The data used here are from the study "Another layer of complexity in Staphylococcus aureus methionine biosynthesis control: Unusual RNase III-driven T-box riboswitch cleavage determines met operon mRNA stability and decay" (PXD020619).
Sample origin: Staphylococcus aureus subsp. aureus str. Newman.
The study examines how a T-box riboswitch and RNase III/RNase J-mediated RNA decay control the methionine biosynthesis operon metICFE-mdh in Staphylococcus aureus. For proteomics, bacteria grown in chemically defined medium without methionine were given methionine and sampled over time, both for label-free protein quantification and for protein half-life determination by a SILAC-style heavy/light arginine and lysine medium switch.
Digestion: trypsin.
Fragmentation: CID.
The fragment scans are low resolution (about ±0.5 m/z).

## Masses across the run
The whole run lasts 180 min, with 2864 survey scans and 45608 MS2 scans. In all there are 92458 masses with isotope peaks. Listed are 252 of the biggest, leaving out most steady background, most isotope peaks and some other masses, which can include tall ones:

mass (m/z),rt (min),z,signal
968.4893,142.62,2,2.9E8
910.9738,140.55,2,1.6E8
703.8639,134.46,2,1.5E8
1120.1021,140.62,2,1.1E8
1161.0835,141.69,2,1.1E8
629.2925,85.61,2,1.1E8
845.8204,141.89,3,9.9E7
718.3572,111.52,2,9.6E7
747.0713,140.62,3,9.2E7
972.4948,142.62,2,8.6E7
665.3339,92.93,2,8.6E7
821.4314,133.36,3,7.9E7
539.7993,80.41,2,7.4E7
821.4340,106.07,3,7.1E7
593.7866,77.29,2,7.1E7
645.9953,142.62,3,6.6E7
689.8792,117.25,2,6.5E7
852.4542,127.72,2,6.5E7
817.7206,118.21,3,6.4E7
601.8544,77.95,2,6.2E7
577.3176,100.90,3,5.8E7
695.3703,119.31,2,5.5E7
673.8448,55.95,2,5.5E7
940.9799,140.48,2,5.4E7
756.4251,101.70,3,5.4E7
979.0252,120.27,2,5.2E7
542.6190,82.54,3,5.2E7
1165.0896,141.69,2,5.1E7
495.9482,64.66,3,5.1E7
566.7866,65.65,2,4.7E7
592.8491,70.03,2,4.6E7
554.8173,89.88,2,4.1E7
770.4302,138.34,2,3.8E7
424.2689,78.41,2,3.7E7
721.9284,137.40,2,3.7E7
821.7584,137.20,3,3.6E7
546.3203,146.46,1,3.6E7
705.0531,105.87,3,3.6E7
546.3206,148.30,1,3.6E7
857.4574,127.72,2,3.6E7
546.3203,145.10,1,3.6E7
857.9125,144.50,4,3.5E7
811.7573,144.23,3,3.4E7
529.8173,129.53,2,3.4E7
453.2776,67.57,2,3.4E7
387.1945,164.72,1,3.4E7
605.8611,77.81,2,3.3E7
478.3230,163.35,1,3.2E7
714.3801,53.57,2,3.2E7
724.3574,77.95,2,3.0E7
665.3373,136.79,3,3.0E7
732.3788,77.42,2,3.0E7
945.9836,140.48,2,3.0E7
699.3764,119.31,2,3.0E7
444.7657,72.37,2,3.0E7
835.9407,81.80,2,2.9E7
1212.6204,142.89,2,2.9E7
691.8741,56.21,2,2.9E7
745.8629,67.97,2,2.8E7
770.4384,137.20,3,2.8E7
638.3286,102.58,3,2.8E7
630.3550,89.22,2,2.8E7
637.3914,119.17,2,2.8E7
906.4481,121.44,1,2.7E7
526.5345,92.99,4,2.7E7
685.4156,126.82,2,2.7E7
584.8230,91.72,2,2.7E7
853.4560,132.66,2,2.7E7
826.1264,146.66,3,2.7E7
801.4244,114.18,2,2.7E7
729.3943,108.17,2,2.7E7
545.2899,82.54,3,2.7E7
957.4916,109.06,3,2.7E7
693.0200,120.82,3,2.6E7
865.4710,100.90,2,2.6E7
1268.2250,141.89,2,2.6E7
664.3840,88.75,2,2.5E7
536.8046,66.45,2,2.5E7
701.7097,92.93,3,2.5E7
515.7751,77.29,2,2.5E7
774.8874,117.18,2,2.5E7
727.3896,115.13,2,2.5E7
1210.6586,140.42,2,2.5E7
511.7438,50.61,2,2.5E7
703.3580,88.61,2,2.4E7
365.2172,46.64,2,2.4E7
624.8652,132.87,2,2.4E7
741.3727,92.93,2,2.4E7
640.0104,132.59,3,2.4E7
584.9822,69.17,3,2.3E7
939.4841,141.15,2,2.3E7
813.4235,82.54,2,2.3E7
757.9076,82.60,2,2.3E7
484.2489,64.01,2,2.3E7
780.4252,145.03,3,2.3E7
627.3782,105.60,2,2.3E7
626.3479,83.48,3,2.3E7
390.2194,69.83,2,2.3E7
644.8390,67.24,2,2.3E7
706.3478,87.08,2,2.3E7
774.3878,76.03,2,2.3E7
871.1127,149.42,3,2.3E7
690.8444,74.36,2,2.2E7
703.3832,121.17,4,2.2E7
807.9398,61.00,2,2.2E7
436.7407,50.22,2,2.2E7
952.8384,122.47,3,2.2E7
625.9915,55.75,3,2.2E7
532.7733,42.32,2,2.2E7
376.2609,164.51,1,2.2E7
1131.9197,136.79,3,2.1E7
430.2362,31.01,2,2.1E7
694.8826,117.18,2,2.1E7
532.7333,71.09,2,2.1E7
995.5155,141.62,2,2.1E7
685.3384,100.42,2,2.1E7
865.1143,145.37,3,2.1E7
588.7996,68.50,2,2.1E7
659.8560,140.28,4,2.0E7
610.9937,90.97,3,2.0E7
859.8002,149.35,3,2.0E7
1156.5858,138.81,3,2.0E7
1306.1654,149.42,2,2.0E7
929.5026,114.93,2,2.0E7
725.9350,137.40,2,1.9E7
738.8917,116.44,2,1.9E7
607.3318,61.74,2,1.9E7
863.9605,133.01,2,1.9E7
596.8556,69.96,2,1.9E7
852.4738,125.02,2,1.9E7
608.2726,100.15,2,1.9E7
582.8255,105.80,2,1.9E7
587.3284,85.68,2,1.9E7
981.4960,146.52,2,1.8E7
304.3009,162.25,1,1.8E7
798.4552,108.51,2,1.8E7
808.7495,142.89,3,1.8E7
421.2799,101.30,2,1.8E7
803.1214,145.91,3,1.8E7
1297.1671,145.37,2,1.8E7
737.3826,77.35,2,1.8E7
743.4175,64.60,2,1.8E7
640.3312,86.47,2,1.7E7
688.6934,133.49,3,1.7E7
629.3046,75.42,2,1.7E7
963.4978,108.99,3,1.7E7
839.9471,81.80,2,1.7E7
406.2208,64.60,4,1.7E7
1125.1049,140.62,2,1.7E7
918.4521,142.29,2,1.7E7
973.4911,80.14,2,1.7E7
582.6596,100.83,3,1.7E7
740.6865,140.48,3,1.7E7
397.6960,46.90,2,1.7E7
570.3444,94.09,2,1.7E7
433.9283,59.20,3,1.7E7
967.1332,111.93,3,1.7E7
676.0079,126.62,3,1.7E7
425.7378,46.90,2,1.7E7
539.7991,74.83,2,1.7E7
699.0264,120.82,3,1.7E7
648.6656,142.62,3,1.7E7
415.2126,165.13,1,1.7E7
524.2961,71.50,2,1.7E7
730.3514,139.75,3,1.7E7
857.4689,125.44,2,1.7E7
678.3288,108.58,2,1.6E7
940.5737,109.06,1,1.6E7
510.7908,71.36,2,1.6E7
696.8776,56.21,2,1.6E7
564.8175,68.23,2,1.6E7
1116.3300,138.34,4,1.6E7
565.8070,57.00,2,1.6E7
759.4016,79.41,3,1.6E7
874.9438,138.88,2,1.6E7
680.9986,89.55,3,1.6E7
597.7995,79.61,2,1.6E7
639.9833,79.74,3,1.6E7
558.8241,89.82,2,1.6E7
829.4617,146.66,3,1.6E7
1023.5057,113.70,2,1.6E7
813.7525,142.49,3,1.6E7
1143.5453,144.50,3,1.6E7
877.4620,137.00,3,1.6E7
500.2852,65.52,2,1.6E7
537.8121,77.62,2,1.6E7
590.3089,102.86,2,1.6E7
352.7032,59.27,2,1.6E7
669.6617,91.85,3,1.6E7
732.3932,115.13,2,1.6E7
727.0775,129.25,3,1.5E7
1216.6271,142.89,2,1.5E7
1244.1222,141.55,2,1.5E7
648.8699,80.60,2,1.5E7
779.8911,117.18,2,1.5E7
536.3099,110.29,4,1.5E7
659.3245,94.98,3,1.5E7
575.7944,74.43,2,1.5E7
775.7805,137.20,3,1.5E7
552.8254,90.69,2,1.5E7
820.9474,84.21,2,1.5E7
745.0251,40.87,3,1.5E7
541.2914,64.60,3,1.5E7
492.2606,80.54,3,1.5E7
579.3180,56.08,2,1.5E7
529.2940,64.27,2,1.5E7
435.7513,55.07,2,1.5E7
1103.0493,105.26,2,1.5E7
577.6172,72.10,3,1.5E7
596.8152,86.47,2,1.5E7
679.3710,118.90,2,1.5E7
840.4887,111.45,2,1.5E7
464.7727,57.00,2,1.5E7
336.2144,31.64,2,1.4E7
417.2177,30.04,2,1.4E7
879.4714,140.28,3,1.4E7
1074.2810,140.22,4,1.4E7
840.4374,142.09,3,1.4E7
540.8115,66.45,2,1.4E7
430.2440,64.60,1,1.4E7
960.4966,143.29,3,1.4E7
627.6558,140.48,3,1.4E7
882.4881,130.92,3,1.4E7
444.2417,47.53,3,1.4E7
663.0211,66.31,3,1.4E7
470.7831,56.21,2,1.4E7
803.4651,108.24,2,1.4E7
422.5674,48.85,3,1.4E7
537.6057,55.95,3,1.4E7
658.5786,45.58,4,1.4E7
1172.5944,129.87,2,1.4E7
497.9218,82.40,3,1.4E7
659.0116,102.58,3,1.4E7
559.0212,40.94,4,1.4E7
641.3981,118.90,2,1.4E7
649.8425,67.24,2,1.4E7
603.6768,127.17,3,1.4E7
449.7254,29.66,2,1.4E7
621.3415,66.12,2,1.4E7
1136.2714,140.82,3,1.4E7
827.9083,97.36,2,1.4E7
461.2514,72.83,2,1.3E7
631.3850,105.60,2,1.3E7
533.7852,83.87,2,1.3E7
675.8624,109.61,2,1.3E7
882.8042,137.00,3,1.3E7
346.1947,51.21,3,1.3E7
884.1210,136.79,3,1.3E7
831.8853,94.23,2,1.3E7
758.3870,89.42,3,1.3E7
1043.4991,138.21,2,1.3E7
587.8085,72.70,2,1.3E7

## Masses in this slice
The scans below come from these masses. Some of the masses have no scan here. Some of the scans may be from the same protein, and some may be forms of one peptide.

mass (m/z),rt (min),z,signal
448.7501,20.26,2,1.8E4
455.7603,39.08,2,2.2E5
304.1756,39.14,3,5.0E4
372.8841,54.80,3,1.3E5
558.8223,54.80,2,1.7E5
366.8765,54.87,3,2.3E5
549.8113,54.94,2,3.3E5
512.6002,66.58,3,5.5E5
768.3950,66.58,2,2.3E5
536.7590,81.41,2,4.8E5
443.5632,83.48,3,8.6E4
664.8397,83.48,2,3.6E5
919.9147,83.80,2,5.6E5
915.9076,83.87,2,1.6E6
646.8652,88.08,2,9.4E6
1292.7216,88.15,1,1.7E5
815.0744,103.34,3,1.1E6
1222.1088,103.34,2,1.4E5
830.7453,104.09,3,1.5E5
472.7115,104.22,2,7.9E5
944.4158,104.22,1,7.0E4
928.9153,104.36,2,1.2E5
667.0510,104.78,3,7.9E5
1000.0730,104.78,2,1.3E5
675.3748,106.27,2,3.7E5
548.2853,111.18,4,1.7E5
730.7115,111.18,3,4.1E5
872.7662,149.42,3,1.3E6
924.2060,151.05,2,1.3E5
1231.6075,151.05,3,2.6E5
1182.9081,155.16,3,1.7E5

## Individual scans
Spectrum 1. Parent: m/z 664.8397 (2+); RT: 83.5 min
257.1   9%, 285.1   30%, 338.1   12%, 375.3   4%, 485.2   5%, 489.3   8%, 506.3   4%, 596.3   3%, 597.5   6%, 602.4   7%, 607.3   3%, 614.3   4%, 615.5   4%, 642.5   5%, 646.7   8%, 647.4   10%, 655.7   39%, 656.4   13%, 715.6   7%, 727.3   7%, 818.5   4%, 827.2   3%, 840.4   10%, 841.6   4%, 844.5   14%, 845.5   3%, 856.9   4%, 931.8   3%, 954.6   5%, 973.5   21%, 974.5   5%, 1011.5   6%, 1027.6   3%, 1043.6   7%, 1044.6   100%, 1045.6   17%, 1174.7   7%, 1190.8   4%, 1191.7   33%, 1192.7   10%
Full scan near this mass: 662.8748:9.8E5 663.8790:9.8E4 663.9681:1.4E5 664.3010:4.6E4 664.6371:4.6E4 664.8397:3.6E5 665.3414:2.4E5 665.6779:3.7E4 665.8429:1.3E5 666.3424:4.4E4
Sequences that fit:
1) HFAEELLNGYK[Label:13C(6)15N(2)] (prob. 99%)
From: Putative universal stress protein SAV1710 (SAV1710, Q99TF3)
Labelled peaks: 257.1 [a2], 285.1 [b2], 338.1 [b3-H2O], 375.3 [y3], 485.2 [b4], 489.3 [y4], 506.3 [b9 2+], 602.4 [y5], 614.3 [b5], 655.7 [p-H2O 2+], 715.6 [y6], 727.3 [b6], 840.4 [b7], 841.6 [b7 iso1], 844.5 [y7], 845.5 [y7 iso1], 954.6 [b8], 973.5 [y8], 974.5 [y8 iso1], 1011.5 [b9], 1027.6 [y9-NH3], 1044.6 [y9], 1045.6 [y9 iso1], 1191.7 [y10], 1192.7 [y10 iso1]

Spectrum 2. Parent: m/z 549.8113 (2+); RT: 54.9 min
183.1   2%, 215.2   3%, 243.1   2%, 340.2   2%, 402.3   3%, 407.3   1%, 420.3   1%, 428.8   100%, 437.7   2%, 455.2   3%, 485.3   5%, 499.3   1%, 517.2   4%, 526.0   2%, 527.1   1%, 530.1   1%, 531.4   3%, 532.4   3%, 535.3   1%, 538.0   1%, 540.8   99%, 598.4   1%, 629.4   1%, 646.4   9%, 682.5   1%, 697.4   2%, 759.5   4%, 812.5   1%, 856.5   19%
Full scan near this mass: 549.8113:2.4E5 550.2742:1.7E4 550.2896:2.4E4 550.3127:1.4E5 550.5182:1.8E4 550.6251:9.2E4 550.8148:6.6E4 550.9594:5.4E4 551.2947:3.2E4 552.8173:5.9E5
Sequences that fit:
1) ELPIEDVKR (prob. 99%)
From: FeS assembly protein SufD (sufD, A0A0H3KFA1)
Labelled peaks: 215.2 [a2], 402.3 [y3], 428.8 [y7 2+], 485.3 [y8 2+], 517.2 [y4], 540.8 [p-H2O 2+], 646.4 [y5], 759.5 [y6], 856.5 [y7]

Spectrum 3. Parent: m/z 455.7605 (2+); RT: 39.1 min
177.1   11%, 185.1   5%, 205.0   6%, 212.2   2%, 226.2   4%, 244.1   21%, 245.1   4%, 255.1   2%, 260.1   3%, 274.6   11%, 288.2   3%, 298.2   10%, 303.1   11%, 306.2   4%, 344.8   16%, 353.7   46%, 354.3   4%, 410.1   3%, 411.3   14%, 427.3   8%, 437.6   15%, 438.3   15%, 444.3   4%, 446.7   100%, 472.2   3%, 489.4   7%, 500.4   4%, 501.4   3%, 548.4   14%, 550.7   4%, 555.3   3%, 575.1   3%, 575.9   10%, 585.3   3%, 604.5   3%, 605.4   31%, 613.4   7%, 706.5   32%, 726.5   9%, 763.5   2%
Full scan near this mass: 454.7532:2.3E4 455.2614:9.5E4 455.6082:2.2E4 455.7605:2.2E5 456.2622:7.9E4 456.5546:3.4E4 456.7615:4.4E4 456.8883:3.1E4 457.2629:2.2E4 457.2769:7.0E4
Sequences that fit:
1) GFTGHIIR[Label:13C(6)15N(4)] (prob. 99%)
From: FeS assembly protein SufD (sufD, A0A0H3KFA1)
Labelled peaks: 177.1 [a2], 185.1 [y1], 205.0 [b2], 274.6 [y4 2+], 288.2 [b3-H2O], 298.2 [y2], 303.1 [y5 2+], 306.2 [b3], 344.8 [y6-H2O 2+], 353.7 [y6 2+], 411.3 [y3], 427.3 [y7 2+], 446.7 [p-H2O 2+], 500.4 [b5], 548.4 [y4], 585.3 [a6], 605.4 [y5], 613.4 [b6], 706.5 [y6], 726.5 [b7]

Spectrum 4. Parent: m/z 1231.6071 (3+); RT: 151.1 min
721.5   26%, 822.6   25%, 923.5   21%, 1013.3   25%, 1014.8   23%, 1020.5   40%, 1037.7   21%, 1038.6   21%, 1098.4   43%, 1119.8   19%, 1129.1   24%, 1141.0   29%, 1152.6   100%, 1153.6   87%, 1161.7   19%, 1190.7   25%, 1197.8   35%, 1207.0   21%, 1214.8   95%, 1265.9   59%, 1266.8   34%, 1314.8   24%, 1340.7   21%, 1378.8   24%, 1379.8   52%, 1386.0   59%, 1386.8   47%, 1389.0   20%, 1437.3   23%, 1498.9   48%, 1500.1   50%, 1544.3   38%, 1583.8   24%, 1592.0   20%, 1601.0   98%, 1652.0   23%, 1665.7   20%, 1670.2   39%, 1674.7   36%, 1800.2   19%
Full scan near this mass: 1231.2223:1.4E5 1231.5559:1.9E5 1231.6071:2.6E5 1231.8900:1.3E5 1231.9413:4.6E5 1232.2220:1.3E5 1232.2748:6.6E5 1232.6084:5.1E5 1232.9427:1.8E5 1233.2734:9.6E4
Sequences that fit:
1) RGITEADASINWALGLMNEGSQIIDNTTNLFGDR (prob. 90%)
From: FeS assembly protein SufD (sufD, A0A0H3KFA1)
Labelled peaks: 721.5 [y6], 822.6 [y7], 923.5 [y8], 1013.3 [y18 2+ or b19-H2O 2+], 1014.8 [b10], 1037.7 [y9], 1098.4 [y20 2+], 1152.6 [y10], 1153.6 [y10 iso1], 1214.8 [b23 2+], 1265.9 [y11], 1266.8 [y11 iso1], 1314.8 [b12], 1378.8 [y12], 1386.0 [b26 2+], 1498.9 [b14], 1500.1 [b14 iso1], 1652.0 [b16-NH3], 1800.2 [b17]

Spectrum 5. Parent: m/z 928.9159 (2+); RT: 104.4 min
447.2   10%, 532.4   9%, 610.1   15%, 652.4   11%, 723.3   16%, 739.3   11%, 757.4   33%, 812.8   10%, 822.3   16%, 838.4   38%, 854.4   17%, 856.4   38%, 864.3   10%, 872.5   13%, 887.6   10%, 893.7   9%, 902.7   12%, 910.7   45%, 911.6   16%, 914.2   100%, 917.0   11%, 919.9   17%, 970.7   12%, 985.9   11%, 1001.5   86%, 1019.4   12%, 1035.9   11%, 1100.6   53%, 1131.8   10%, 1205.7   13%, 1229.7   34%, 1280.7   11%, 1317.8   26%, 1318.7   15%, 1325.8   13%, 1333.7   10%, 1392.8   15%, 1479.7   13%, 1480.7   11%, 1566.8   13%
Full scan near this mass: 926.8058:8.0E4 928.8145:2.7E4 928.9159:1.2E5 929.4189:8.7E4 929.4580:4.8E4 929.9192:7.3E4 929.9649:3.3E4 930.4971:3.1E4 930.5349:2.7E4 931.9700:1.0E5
Sequences that fit:
1) [Delta:H(2)C(2)]-TYSSYEVYDAQFTEK (prob. 85%)
From: Putative universal stress protein SAV1710 (SAV1710, Q99TF3)
Labelled peaks: 447.2 [b4-H2O], 652.4 [y5], 723.3 [y6], 739.3 [b6-H2O], 757.4 [b6], 838.4 [y7], 856.4 [b7], 919.9 [p-H2O 2+], 1001.5 [y8], 1019.4 [b8], 1100.6 [y9], 1205.7 [b10], 1229.7 [y10], 1333.7 [b11], 1392.8 [y11], 1479.7 [y12], 1566.8 [y13]

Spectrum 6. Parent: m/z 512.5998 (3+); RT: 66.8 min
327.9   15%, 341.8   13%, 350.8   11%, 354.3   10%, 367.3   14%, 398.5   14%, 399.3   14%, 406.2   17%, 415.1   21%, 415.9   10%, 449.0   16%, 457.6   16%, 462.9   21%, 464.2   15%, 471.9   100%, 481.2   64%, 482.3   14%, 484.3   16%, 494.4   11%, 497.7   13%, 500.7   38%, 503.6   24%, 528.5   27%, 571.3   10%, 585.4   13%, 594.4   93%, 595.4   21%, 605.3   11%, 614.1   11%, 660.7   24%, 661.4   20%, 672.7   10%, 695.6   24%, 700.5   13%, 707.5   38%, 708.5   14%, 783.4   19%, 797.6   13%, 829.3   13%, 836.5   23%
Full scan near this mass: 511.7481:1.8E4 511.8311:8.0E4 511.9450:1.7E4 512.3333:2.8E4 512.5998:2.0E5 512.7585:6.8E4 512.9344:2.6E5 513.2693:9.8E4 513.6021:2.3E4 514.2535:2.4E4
Sequences that fit:
1) SKHFAEELLNGYK (prob. 99%)
From: Putative universal stress protein SAV1710 (SAV1710, Q99TF3)
Labelled peaks: 350.8 [b6 2+], 354.3 [y6 2+], 367.3 [y3], 462.9 [b8-H2O 2+], 471.9 [b8 2+], 481.2 [y4], 528.5 [b9 2+], 571.3 [b5], 585.4 [b10 2+], 594.4 [y5], 595.4 [y5 iso1], 614.1 [b11 2+], 695.6 [b12 2+], 707.5 [y6], 708.5 [y6 iso1], 829.3 [b7], 836.5 [y7]

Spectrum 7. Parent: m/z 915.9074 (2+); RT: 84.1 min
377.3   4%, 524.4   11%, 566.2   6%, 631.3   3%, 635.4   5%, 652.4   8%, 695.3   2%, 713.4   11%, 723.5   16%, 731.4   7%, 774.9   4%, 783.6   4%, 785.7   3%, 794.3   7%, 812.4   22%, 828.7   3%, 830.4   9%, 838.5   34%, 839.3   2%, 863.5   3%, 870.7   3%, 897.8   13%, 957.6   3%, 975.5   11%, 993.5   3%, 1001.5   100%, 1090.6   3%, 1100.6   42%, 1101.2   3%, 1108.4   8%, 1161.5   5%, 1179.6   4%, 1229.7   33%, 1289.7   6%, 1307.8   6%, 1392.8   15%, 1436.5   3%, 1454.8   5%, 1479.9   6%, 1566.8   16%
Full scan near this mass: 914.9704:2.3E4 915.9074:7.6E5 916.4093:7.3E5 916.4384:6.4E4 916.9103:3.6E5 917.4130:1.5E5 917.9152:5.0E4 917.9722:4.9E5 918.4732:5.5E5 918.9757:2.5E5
Relative to scan 5, this peptide measures about 26.02 Da lighter. Recurring here: that scan's y6, y7, y8, y9, y10, y11, y12 and y13. Shifted by that mass: that scan's b6 to 731.4, b7 to 830.4, b8 to 993.5, b10 to 1179.6, b11 to 1307.8.
Sequences that fit:
1) TYSSYEVYDAQFTEK (prob. 99%)
From: Putative universal stress protein SAV1710 (SAV1710, Q99TF3)
Labelled peaks: 377.3 [y3], 524.4 [y4], 635.4 [y5-NH3], 652.4 [y5], 713.4 [b6-H2O], 723.5 [y6], 731.4 [b6], 812.4 [b7-H2O], 830.4 [b7], 838.5 [y7], 839.3 [y7 iso1], 975.5 [b8-H2O], 993.5 [b8], 1001.5 [y8], 1090.6 [b9-H2O], 1100.6 [y9], 1108.4 [b9], 1161.5 [b10-H2O], 1179.6 [b10], 1229.7 [y10], 1289.7 [b11-H2O], 1307.8 [b11], 1392.8 [y11], 1454.8 [b12], 1479.9 [y12], 1566.8 [y13]

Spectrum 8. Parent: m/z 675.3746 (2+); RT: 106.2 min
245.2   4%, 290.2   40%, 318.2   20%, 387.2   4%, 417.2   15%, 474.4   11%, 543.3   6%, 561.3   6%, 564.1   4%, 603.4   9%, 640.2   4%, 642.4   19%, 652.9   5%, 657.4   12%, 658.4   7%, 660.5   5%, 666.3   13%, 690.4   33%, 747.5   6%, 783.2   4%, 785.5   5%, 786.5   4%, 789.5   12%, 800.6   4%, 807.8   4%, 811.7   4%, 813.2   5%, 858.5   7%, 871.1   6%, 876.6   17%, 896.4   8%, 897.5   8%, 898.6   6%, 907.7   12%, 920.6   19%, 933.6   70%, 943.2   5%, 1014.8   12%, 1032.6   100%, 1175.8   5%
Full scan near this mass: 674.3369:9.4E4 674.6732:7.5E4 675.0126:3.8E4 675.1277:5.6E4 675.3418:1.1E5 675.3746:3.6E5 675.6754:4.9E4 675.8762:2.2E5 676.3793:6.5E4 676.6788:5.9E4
Sequences that fit:
1) [Carbamidomethyl]-FIVGSVSESIVR (prob. 70%)
From: Putative universal stress protein SAV1710 (SAV1710, Q99TF3), if the peptide is right
Labelled peaks: 290.2 [a2], 318.2 [b2], 387.2 [y3], 417.2 [b3], 474.4 [y4 or b4], 543.3 [b5-H2O], 561.3 [b5], 603.4 [y5], 642.4 [b6-H2O], 660.5 [b6], 666.3 [p-H2O 2+], 690.4 [y6], 747.5 [b7], 789.5 [y7], 876.6 [y8], 933.6 [y9], 1032.6 [y10], 1175.8 [b11]

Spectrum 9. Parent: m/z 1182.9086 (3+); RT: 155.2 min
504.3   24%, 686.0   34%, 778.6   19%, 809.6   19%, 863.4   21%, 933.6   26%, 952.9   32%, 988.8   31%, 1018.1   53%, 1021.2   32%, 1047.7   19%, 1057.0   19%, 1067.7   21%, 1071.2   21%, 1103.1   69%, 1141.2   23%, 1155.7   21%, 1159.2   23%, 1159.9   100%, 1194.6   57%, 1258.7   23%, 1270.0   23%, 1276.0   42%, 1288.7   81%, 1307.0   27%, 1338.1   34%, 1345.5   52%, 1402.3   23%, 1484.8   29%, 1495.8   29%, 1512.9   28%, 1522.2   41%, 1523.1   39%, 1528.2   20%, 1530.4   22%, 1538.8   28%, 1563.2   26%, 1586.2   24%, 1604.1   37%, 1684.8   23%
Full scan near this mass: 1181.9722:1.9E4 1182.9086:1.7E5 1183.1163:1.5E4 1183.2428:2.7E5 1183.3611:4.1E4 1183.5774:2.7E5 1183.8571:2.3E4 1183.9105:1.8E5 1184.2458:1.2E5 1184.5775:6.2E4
Sequences that fit:
1) GITEADASINWALGLMNEGSQIIDNTTNLFGDR[Label:13C(6)15N(4)] (prob. 90%)
From: FeS assembly protein SufD (sufD, A0A0H3KFA1)
Labelled peaks: 504.3 [y4], 933.6 [y8], 952.9 [y17 2+], 1018.1 [y18 2+], 1047.7 [y9], 1071.2 [b21-H2O 2+], 1103.1 [y20 2+], 1159.9 [y21 2+], 1258.7 [y11-NH3], 1345.5 [y24 2+], 1484.8 [a15], 1495.8 [b15-NH3], 1512.9 [b15], 1522.2 [b29 2+], 1604.1 [y14]

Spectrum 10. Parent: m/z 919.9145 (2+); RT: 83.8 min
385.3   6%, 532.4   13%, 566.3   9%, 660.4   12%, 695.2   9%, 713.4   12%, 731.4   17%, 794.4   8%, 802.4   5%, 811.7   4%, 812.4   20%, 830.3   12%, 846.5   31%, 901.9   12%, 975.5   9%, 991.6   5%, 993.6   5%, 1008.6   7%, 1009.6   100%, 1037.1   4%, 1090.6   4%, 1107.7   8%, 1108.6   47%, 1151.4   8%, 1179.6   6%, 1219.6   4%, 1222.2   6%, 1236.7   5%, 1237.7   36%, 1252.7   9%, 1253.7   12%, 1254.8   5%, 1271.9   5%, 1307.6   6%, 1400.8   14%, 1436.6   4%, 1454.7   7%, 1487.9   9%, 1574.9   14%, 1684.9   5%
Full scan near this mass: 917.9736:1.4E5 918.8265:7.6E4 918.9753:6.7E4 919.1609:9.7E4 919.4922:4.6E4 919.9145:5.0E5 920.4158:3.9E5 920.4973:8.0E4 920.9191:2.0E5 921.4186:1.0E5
Against scan 7, this peptide measures about 8.01 Da heavier. Shared peaks include scan 7's b7, b8, b10, b11 and b12. Shifted by that mass: scan 7's y3 to 385.3, y4 to 532.4, y5 to 660.4, y7 to 846.5, y8 to 1009.6.
Sequences that fit:
1) TYSSYEVYDAQFTEK[Label:13C(6)15N(2)] (prob. 99%)
From: Putative universal stress protein SAV1710 (SAV1710, Q99TF3)
Labelled peaks: 385.3 [y3], 532.4 [y4], 660.4 [y5], 713.4 [b6-H2O], 731.4 [b6 or y6], 802.4 [a7], 812.4 [b7-H2O], 830.3 [b7], 846.5 [y7], 975.5 [b8-H2O], 991.6 [y8-H2O], 993.6 [b8], 1009.6 [y8], 1108.6 [y9], 1179.6 [b10], 1219.6 [y10-H2O], 1237.7 [y10], 1307.6 [b11], 1400.8 [y11], 1436.6 [b12-H2O], 1454.7 [b12], 1487.9 [y12], 1574.9 [y13], 1684.9 [b14]

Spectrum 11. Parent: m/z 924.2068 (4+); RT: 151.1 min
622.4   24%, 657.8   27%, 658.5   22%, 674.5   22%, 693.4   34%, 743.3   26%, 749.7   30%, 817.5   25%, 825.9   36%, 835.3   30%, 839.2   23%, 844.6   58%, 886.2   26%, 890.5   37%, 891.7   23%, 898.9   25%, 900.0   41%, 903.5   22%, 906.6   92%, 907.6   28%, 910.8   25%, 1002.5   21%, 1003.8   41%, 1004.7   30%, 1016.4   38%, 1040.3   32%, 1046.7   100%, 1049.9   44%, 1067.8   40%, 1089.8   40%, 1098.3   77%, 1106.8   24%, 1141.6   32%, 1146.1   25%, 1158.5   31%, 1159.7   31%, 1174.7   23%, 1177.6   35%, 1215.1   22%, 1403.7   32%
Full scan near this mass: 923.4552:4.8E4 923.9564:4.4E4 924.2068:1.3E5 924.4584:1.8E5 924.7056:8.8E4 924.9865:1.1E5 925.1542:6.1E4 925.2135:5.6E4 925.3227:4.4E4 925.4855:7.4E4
Sequences that fit:
1) RGITEADASINWALGLMNEGSQIIDNTTNLFGDR at M+1 (prob. 60%)
From: FeS assembly protein SufD (sufD, A0A0H3KFA1), if the peptide is right
Labelled peaks: 657.8 [b12 2+], 693.4 [b13 2+], 743.3 [b7], 835.3 [b16 2+], 890.5 [y16 2+], 1098.3 [y20 2+], 1158.5 [b22 2+]

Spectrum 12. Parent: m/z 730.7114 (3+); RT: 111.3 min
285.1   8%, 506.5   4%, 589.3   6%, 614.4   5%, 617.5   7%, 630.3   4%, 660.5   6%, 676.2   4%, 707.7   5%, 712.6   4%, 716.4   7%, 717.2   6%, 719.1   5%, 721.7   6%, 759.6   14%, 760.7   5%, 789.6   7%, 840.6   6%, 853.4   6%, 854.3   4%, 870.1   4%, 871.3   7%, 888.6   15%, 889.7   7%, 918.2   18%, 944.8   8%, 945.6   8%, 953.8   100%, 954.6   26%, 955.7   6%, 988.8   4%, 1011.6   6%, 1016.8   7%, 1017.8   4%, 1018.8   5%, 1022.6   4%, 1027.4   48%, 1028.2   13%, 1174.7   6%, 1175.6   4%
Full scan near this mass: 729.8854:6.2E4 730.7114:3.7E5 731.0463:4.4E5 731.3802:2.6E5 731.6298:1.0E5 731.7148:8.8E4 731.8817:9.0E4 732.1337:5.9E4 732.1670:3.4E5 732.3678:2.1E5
Relative to scan 1, the neutral mass is about 861.45 Da heavier. The peaks in common include that scan's b2, b5, b7, b9 and b9 2+.
Sequences that fit:
1) HFAEELLNGYKEVATNAGVK (prob. 99%)
From: Putative universal stress protein SAV1710 (SAV1710, Q99TF3)
Labelled peaks: 285.1 [b2], 506.5 [b9 2+], 589.3 [y6], 614.4 [b5], 660.5 [y7], 759.6 [y8], 760.7 [y8 iso1], 840.6 [b7], 888.6 [y9], 889.7 [y9 iso1], 918.2 [y17 2+], 944.8 [b17 2+ or y18-H2O 2+], 953.8 [y18 2+], 1011.6 [b9], 1016.8 [y10], 1017.8 [y10 iso1], 1022.6 [b19 2+], 1027.4 [y19 2+], 1174.7 [b10], 1175.6 [b10 iso1]

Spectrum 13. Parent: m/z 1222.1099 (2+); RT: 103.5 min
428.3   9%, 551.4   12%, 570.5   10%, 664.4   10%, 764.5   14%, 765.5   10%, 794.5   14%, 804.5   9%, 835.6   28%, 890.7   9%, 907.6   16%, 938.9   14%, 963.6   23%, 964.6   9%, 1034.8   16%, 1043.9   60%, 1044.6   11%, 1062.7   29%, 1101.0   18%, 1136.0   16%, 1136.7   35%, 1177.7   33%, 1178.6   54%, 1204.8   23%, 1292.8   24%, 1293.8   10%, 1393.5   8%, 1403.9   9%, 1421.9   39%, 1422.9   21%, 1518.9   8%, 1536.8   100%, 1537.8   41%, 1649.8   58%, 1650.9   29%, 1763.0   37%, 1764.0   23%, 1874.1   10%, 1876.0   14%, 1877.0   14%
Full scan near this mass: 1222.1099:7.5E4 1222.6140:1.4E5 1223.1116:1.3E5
Sequences that fit:
1) GDANPILLIDEDDVQAGHAASVGR[Label:13C(6)15N(4)] (prob. 99%)
From: FeS assembly protein SufD (sufD, A0A0H3KFA1)
Labelled peaks: 428.3 [y4], 551.4 [b6-NH3], 570.5 [y6], 664.4 [b7-NH3], 764.5 [y8], 794.5 [b8], 835.6 [y9], 890.7 [b9-NH3], 907.6 [b9], 938.9 [y18 2+], 963.6 [y10], 964.6 [y10 iso1], 1034.8 [y20-H2O 2+], 1043.9 [y20 2+], 1062.7 [y11], 1101.0 [y21 2+], 1177.7 [y12], 1292.8 [y13], 1293.8 [y13 iso1], 1421.9 [y14], 1422.9 [y14 iso1], 1536.8 [y15], 1537.8 [y15 iso1], 1649.8 [y16], 1650.9 [y16 iso1], 1763.0 [y17], 1764.0 [y17 iso1], 1874.1 [b18], 1876.0 [y18], 1877.0 [y18 iso1]

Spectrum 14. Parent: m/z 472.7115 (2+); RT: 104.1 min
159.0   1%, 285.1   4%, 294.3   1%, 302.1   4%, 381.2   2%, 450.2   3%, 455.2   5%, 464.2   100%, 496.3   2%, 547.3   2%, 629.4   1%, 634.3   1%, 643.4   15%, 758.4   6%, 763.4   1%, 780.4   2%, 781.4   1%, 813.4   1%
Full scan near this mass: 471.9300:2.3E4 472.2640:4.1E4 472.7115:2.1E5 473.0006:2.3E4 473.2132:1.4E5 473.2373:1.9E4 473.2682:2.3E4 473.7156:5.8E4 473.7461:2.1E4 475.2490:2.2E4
Sequences that fit:
1) WDFDSFK (prob. 99%)
From: FeS assembly protein SufD (sufD, A0A0H3KFA1)
Labelled peaks: 285.1 [b2-NH3], 294.3 [y2], 302.1 [b2], 381.2 [y3], 643.4 [y5], 758.4 [y6], 780.4 [b6-H2O]

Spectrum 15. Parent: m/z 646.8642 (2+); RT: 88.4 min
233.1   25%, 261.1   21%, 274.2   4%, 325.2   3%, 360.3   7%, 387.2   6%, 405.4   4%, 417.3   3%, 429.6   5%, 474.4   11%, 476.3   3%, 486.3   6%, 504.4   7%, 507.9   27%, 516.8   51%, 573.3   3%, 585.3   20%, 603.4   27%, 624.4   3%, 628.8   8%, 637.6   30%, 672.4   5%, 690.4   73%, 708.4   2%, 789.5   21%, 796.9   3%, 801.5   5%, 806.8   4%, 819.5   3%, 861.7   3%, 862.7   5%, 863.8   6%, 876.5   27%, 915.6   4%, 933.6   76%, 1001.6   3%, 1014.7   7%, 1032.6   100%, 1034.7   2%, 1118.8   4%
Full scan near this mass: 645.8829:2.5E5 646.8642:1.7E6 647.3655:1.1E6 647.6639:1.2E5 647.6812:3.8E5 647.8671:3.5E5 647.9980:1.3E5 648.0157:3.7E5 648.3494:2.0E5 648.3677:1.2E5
Sequences that fit:
1) FIVGSVSESIVR (prob. 99%)
From: Putative universal stress protein SAV1710 (SAV1710, Q99TF3)
Labelled peaks: 233.1 [a2], 261.1 [b2], 274.2 [y2], 360.3 [b3], 387.2 [y3], 417.3 [b4], 474.4 [y4], 476.3 [a5], 486.3 [b5-H2O], 504.4 [b5], 507.9 [y10-H2O 2+], 516.8 [y10 2+], 573.3 [y11 2+], 585.3 [y5-H2O or b6-H2O], 603.4 [y5 or b6], 637.6 [p-H2O 2+], 690.4 [y6], 789.5 [y7], 801.5 [b8-H2O], 819.5 [b8], 876.5 [y8], 915.6 [y9-H2O], 933.6 [y9], 1001.6 [b10-H2O], 1014.7 [y10-H2O], 1032.6 [y10], 1118.8 [b11]

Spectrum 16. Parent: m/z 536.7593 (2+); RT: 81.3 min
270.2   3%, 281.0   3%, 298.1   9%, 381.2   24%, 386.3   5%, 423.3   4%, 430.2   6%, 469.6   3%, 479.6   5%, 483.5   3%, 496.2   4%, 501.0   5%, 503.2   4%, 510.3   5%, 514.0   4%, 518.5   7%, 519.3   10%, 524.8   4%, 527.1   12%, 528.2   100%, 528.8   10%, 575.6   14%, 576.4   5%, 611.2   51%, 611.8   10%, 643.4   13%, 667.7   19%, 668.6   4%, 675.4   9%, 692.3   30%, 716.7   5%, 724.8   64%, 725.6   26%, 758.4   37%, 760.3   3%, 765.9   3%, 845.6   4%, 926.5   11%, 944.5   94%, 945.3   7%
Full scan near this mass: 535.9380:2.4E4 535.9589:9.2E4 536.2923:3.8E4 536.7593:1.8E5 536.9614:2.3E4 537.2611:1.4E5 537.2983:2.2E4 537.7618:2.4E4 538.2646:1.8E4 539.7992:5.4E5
Relative to scan 14, the neutral mass is about 128.10 Da heavier. Recurring here: that scan's y3, y5 and y6. Moved by the same mass: that scan's b2 to 430.2 (b3 here).
Sequences that fit:
1) KWDFDSFK (prob. 99%)
From: FeS assembly protein SufD (sufD, A0A0H3KFA1)
Labelled peaks: 298.1 [b2-NH3], 381.2 [y3], 430.2 [b3], 496.2 [y4], 528.2 [p-H2O 2+], 643.4 [y5], 675.4 [b5-NH3], 692.3 [b5], 758.4 [y6], 926.5 [b7], 944.5 [y7], 945.3 [y7 iso1]

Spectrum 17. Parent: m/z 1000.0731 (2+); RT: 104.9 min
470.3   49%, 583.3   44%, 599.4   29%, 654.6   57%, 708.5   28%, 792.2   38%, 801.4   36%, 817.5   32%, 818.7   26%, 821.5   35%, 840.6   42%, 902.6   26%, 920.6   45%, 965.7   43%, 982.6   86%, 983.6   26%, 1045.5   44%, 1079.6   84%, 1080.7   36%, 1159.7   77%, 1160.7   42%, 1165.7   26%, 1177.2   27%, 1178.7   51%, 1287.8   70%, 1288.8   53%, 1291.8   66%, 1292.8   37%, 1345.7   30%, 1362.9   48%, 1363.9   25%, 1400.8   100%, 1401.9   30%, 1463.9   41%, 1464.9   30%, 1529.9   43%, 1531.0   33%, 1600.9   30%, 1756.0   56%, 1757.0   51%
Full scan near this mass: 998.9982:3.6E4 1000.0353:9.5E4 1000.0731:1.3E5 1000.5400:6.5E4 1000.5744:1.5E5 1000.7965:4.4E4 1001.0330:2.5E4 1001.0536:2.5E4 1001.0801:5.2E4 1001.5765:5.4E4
Sequences that fit:
1) ITALHTALVNGGVFVYVPK (prob. 90%)
From: FeS assembly protein SufD (sufD, A0A0H3KFA1)
Labelled peaks: 708.5 [b7], 821.5 [b8], 902.6 [b9-H2O], 920.6 [b9], 965.7 [y9], 1079.6 [y10], 1080.7 [y10 iso1], 1178.7 [y11], 1291.8 [y12], 1292.8 [y12 iso1], 1362.9 [y13], 1363.9 [y13 iso1], 1463.9 [y14], 1464.9 [y14 iso1], 1600.9 [y15], 1756.0 [b17], 1757.0 [b17 iso1]

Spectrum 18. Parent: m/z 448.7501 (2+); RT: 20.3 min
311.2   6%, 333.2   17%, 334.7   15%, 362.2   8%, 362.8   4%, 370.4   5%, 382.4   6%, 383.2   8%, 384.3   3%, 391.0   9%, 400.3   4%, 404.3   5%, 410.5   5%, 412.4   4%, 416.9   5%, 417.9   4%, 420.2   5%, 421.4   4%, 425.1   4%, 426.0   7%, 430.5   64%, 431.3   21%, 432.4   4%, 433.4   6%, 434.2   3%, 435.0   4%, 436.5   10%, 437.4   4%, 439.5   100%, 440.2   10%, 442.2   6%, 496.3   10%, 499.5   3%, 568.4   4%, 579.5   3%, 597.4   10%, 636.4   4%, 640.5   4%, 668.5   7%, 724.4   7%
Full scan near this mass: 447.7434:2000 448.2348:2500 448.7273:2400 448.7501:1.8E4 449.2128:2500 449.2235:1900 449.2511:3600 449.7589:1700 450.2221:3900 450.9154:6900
Sequences that fit:
1) EVATNAGVK[Label:13C(6)15N(2)] (prob. 99%)
From: Putative universal stress protein SAV1710 (SAV1710, Q99TF3)
Labelled peaks: 311.2 [y3], 334.7 [y7 2+], 382.4 [y4], 383.2 [b4-H2O], 439.5 [p-H2O 2+], 496.3 [y5], 568.4 [b6-H2O], 597.4 [y6], 668.5 [y7], 724.4 [b8-H2O]

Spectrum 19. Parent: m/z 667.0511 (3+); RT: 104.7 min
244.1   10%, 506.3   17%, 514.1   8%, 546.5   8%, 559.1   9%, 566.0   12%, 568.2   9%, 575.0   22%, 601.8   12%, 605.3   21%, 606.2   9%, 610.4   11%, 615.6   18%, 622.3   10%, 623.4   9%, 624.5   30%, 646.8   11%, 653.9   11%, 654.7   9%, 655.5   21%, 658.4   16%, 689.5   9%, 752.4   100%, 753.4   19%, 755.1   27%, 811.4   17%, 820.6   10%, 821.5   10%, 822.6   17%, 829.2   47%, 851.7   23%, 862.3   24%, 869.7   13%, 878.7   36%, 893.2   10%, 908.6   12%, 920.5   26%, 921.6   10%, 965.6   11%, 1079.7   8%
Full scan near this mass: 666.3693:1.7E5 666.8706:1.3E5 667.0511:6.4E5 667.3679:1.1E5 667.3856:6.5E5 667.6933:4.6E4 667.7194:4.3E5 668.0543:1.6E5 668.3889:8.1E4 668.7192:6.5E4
Same neutral mass as scan 17, at another charge and at about the same time. The peaks in common include scan 17's b9, y9 and y10.
Sequences that fit:
1) ITALHTALVNGGVFVYVPK (prob. 99%)
From: FeS assembly protein SufD (sufD, A0A0H3KFA1)
Labelled peaks: 244.1 [y2], 506.3 [y4], 546.5 [b11 2+], 575.0 [b12 2+], 605.3 [y5], 606.2 [y5 iso1], 615.6 [b13-H2O 2+], 624.5 [b13 2+], 646.8 [y12 2+], 752.4 [y6], 753.4 [y6 iso1], 829.2 [b16 2+], 851.7 [y7], 869.7 [b17-H2O 2+], 878.7 [b17 2+], 893.2 [y17 2+], 908.6 [y8], 920.5 [b9], 921.6 [b9 iso1], 965.6 [y9], 1079.7 [y10]

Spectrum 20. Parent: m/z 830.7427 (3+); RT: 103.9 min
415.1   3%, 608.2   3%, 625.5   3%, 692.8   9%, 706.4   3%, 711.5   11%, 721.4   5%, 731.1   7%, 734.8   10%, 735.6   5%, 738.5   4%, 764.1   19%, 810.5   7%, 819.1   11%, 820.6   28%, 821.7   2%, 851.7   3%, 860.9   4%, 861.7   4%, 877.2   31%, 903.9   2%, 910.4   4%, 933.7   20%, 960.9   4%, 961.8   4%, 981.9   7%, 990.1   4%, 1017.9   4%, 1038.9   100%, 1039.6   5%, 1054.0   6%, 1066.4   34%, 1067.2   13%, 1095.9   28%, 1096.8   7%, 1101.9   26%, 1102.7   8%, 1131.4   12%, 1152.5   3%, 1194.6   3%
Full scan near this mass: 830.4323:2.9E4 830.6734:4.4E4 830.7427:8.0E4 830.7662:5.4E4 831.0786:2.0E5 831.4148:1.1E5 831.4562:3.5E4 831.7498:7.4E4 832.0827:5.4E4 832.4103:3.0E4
Sequences that fit:
1) [Carbamidomethyl]-GDANPILLIDEDDVQAGHAASVGR (prob. 35%)
From: FeS assembly protein SufD (sufD, A0A0H3KFA1), if the peptide is right
Labelled peaks: 415.1 [b4], 608.2 [b6-NH3], 625.5 [b6], 692.8 [y20 3+], 706.4 [y14 2+], 721.4 [b7-NH3], 738.5 [b7], 764.1 [y15 2+], 820.6 [y16 2+], 877.2 [y17 2+], 933.7 [y18 2+], 990.1 [y19 2+], 1038.9 [y20 2+], 1095.9 [y21 2+], 1131.4 [y22 2+]

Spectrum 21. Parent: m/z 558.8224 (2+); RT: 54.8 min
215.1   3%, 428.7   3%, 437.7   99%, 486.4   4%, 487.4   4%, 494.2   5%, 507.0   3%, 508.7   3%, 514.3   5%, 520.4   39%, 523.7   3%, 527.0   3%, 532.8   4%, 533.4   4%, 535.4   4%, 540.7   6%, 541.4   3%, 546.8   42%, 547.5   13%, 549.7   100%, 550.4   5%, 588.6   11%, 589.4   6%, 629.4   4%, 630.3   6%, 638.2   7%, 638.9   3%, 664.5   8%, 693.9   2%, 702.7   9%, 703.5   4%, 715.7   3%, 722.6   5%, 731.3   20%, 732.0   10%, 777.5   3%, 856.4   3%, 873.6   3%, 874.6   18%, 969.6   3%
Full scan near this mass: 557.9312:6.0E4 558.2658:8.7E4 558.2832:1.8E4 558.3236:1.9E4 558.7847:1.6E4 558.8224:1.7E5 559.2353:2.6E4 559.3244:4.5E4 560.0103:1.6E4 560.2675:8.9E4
Compared with scan 2, this peptide measures about 18.02 Da heavier. Moved by the same mass, divided by the ion's charge: that scan's y4 to 535.4, y5 to 664.5, y6 to 777.5, y7 to 874.6, y7 2+ to 437.7.
Sequences that fit:
1) ELPIEDVK[Label:13C(6)15N(2)]R[Label:13C(6)15N(4)] (prob. 98%)
From: FeS assembly protein SufD (sufD, A0A0H3KFA1)
Labelled peaks: 215.1 [a2], 437.7 [y7 2+], 535.4 [y4], 549.7 [p-H2O 2+], 664.5 [y5], 777.5 [y6], 874.6 [y7], 969.6 [y8-H2O]

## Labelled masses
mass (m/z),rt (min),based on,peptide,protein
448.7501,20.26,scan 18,EVATNAGVK[Label:13C(6)15N(2)],SAV1710
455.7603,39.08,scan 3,GFTGHIIR[Label:13C(6)15N(4)],sufD
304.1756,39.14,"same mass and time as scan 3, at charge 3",GFTGHIIR[Label:13C(6)15N(4)],sufD
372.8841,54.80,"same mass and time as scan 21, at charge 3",ELPIEDVK[Label:13C(6)15N(2)]R[Label:13C(6)15N(4)],sufD
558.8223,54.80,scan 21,ELPIEDVK[Label:13C(6)15N(2)]R[Label:13C(6)15N(4)],sufD
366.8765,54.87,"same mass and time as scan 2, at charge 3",ELPIEDVKR,sufD
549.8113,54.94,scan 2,ELPIEDVKR,sufD
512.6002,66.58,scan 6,SKHFAEELLNGYK,SAV1710
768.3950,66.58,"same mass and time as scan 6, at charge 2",SKHFAEELLNGYK,SAV1710
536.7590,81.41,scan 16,KWDFDSFK,sufD
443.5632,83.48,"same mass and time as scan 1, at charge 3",HFAEELLNGYK[Label:13C(6)15N(2)],SAV1710
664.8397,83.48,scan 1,HFAEELLNGYK[Label:13C(6)15N(2)],SAV1710
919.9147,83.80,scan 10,TYSSYEVYDAQFTEK[Label:13C(6)15N(2)],SAV1710
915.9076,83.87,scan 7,TYSSYEVYDAQFTEK,SAV1710
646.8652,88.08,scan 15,FIVGSVSESIVR,SAV1710
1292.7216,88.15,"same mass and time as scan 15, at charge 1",FIVGSVSESIVR,SAV1710
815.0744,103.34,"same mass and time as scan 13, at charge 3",GDANPILLIDEDDVQAGHAASVGR[Label:13C(6)15N(4)],sufD
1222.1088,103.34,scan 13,GDANPILLIDEDDVQAGHAASVGR[Label:13C(6)15N(4)],sufD
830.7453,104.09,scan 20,[Carbamidomethyl]-GDANPILLIDEDDVQAGHAASVGR (only a guess),"sufD, if the peptide is right"
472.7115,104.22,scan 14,WDFDSFK,sufD
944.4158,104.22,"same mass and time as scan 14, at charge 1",WDFDSFK,sufD
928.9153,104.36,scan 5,[Delta:H(2)C(2)]-TYSSYEVYDAQFTEK,SAV1710
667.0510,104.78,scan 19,ITALHTALVNGGVFVYVPK,sufD
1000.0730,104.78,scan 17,ITALHTALVNGGVFVYVPK,sufD
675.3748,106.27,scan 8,[Carbamidomethyl]-FIVGSVSESIVR (uncertain),"SAV1710, if the peptide is right"
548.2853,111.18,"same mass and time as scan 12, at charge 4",HFAEELLNGYKEVATNAGVK,SAV1710
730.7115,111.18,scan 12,HFAEELLNGYKEVATNAGVK,SAV1710
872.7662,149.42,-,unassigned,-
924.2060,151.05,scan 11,RGITEADASINWALGLMNEGSQIIDNTTNLFGDR at M+1 (uncertain),"sufD, if the peptide is right"
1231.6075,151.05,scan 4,RGITEADASINWALGLMNEGSQIIDNTTNLFGDR,sufD
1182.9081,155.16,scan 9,GITEADASINWALGLMNEGSQIIDNTTNLFGDR[Label:13C(6)15N(4)],sufD

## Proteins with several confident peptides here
- Scans 1, 5, 6, 7, 10, 12, 15 and 18: 6 peptides of Putative universal stress protein SAV1710 (SAV1710, Q99TF3). These scans cover residues 45-81 and 122-133 of its 166 residues. Scan 8 may belong here too.
- Scans 2, 3, 4, 9, 13, 14, 16, 17, 19 and 21: 8 peptides of FeS assembly protein SufD (sufD, A0A0H3KFA1). These scans cover residues 52-59, 144-162, 239-280, 358-381 and 415-423 of its 435 residues. Scans 11 and 20 may belong here too.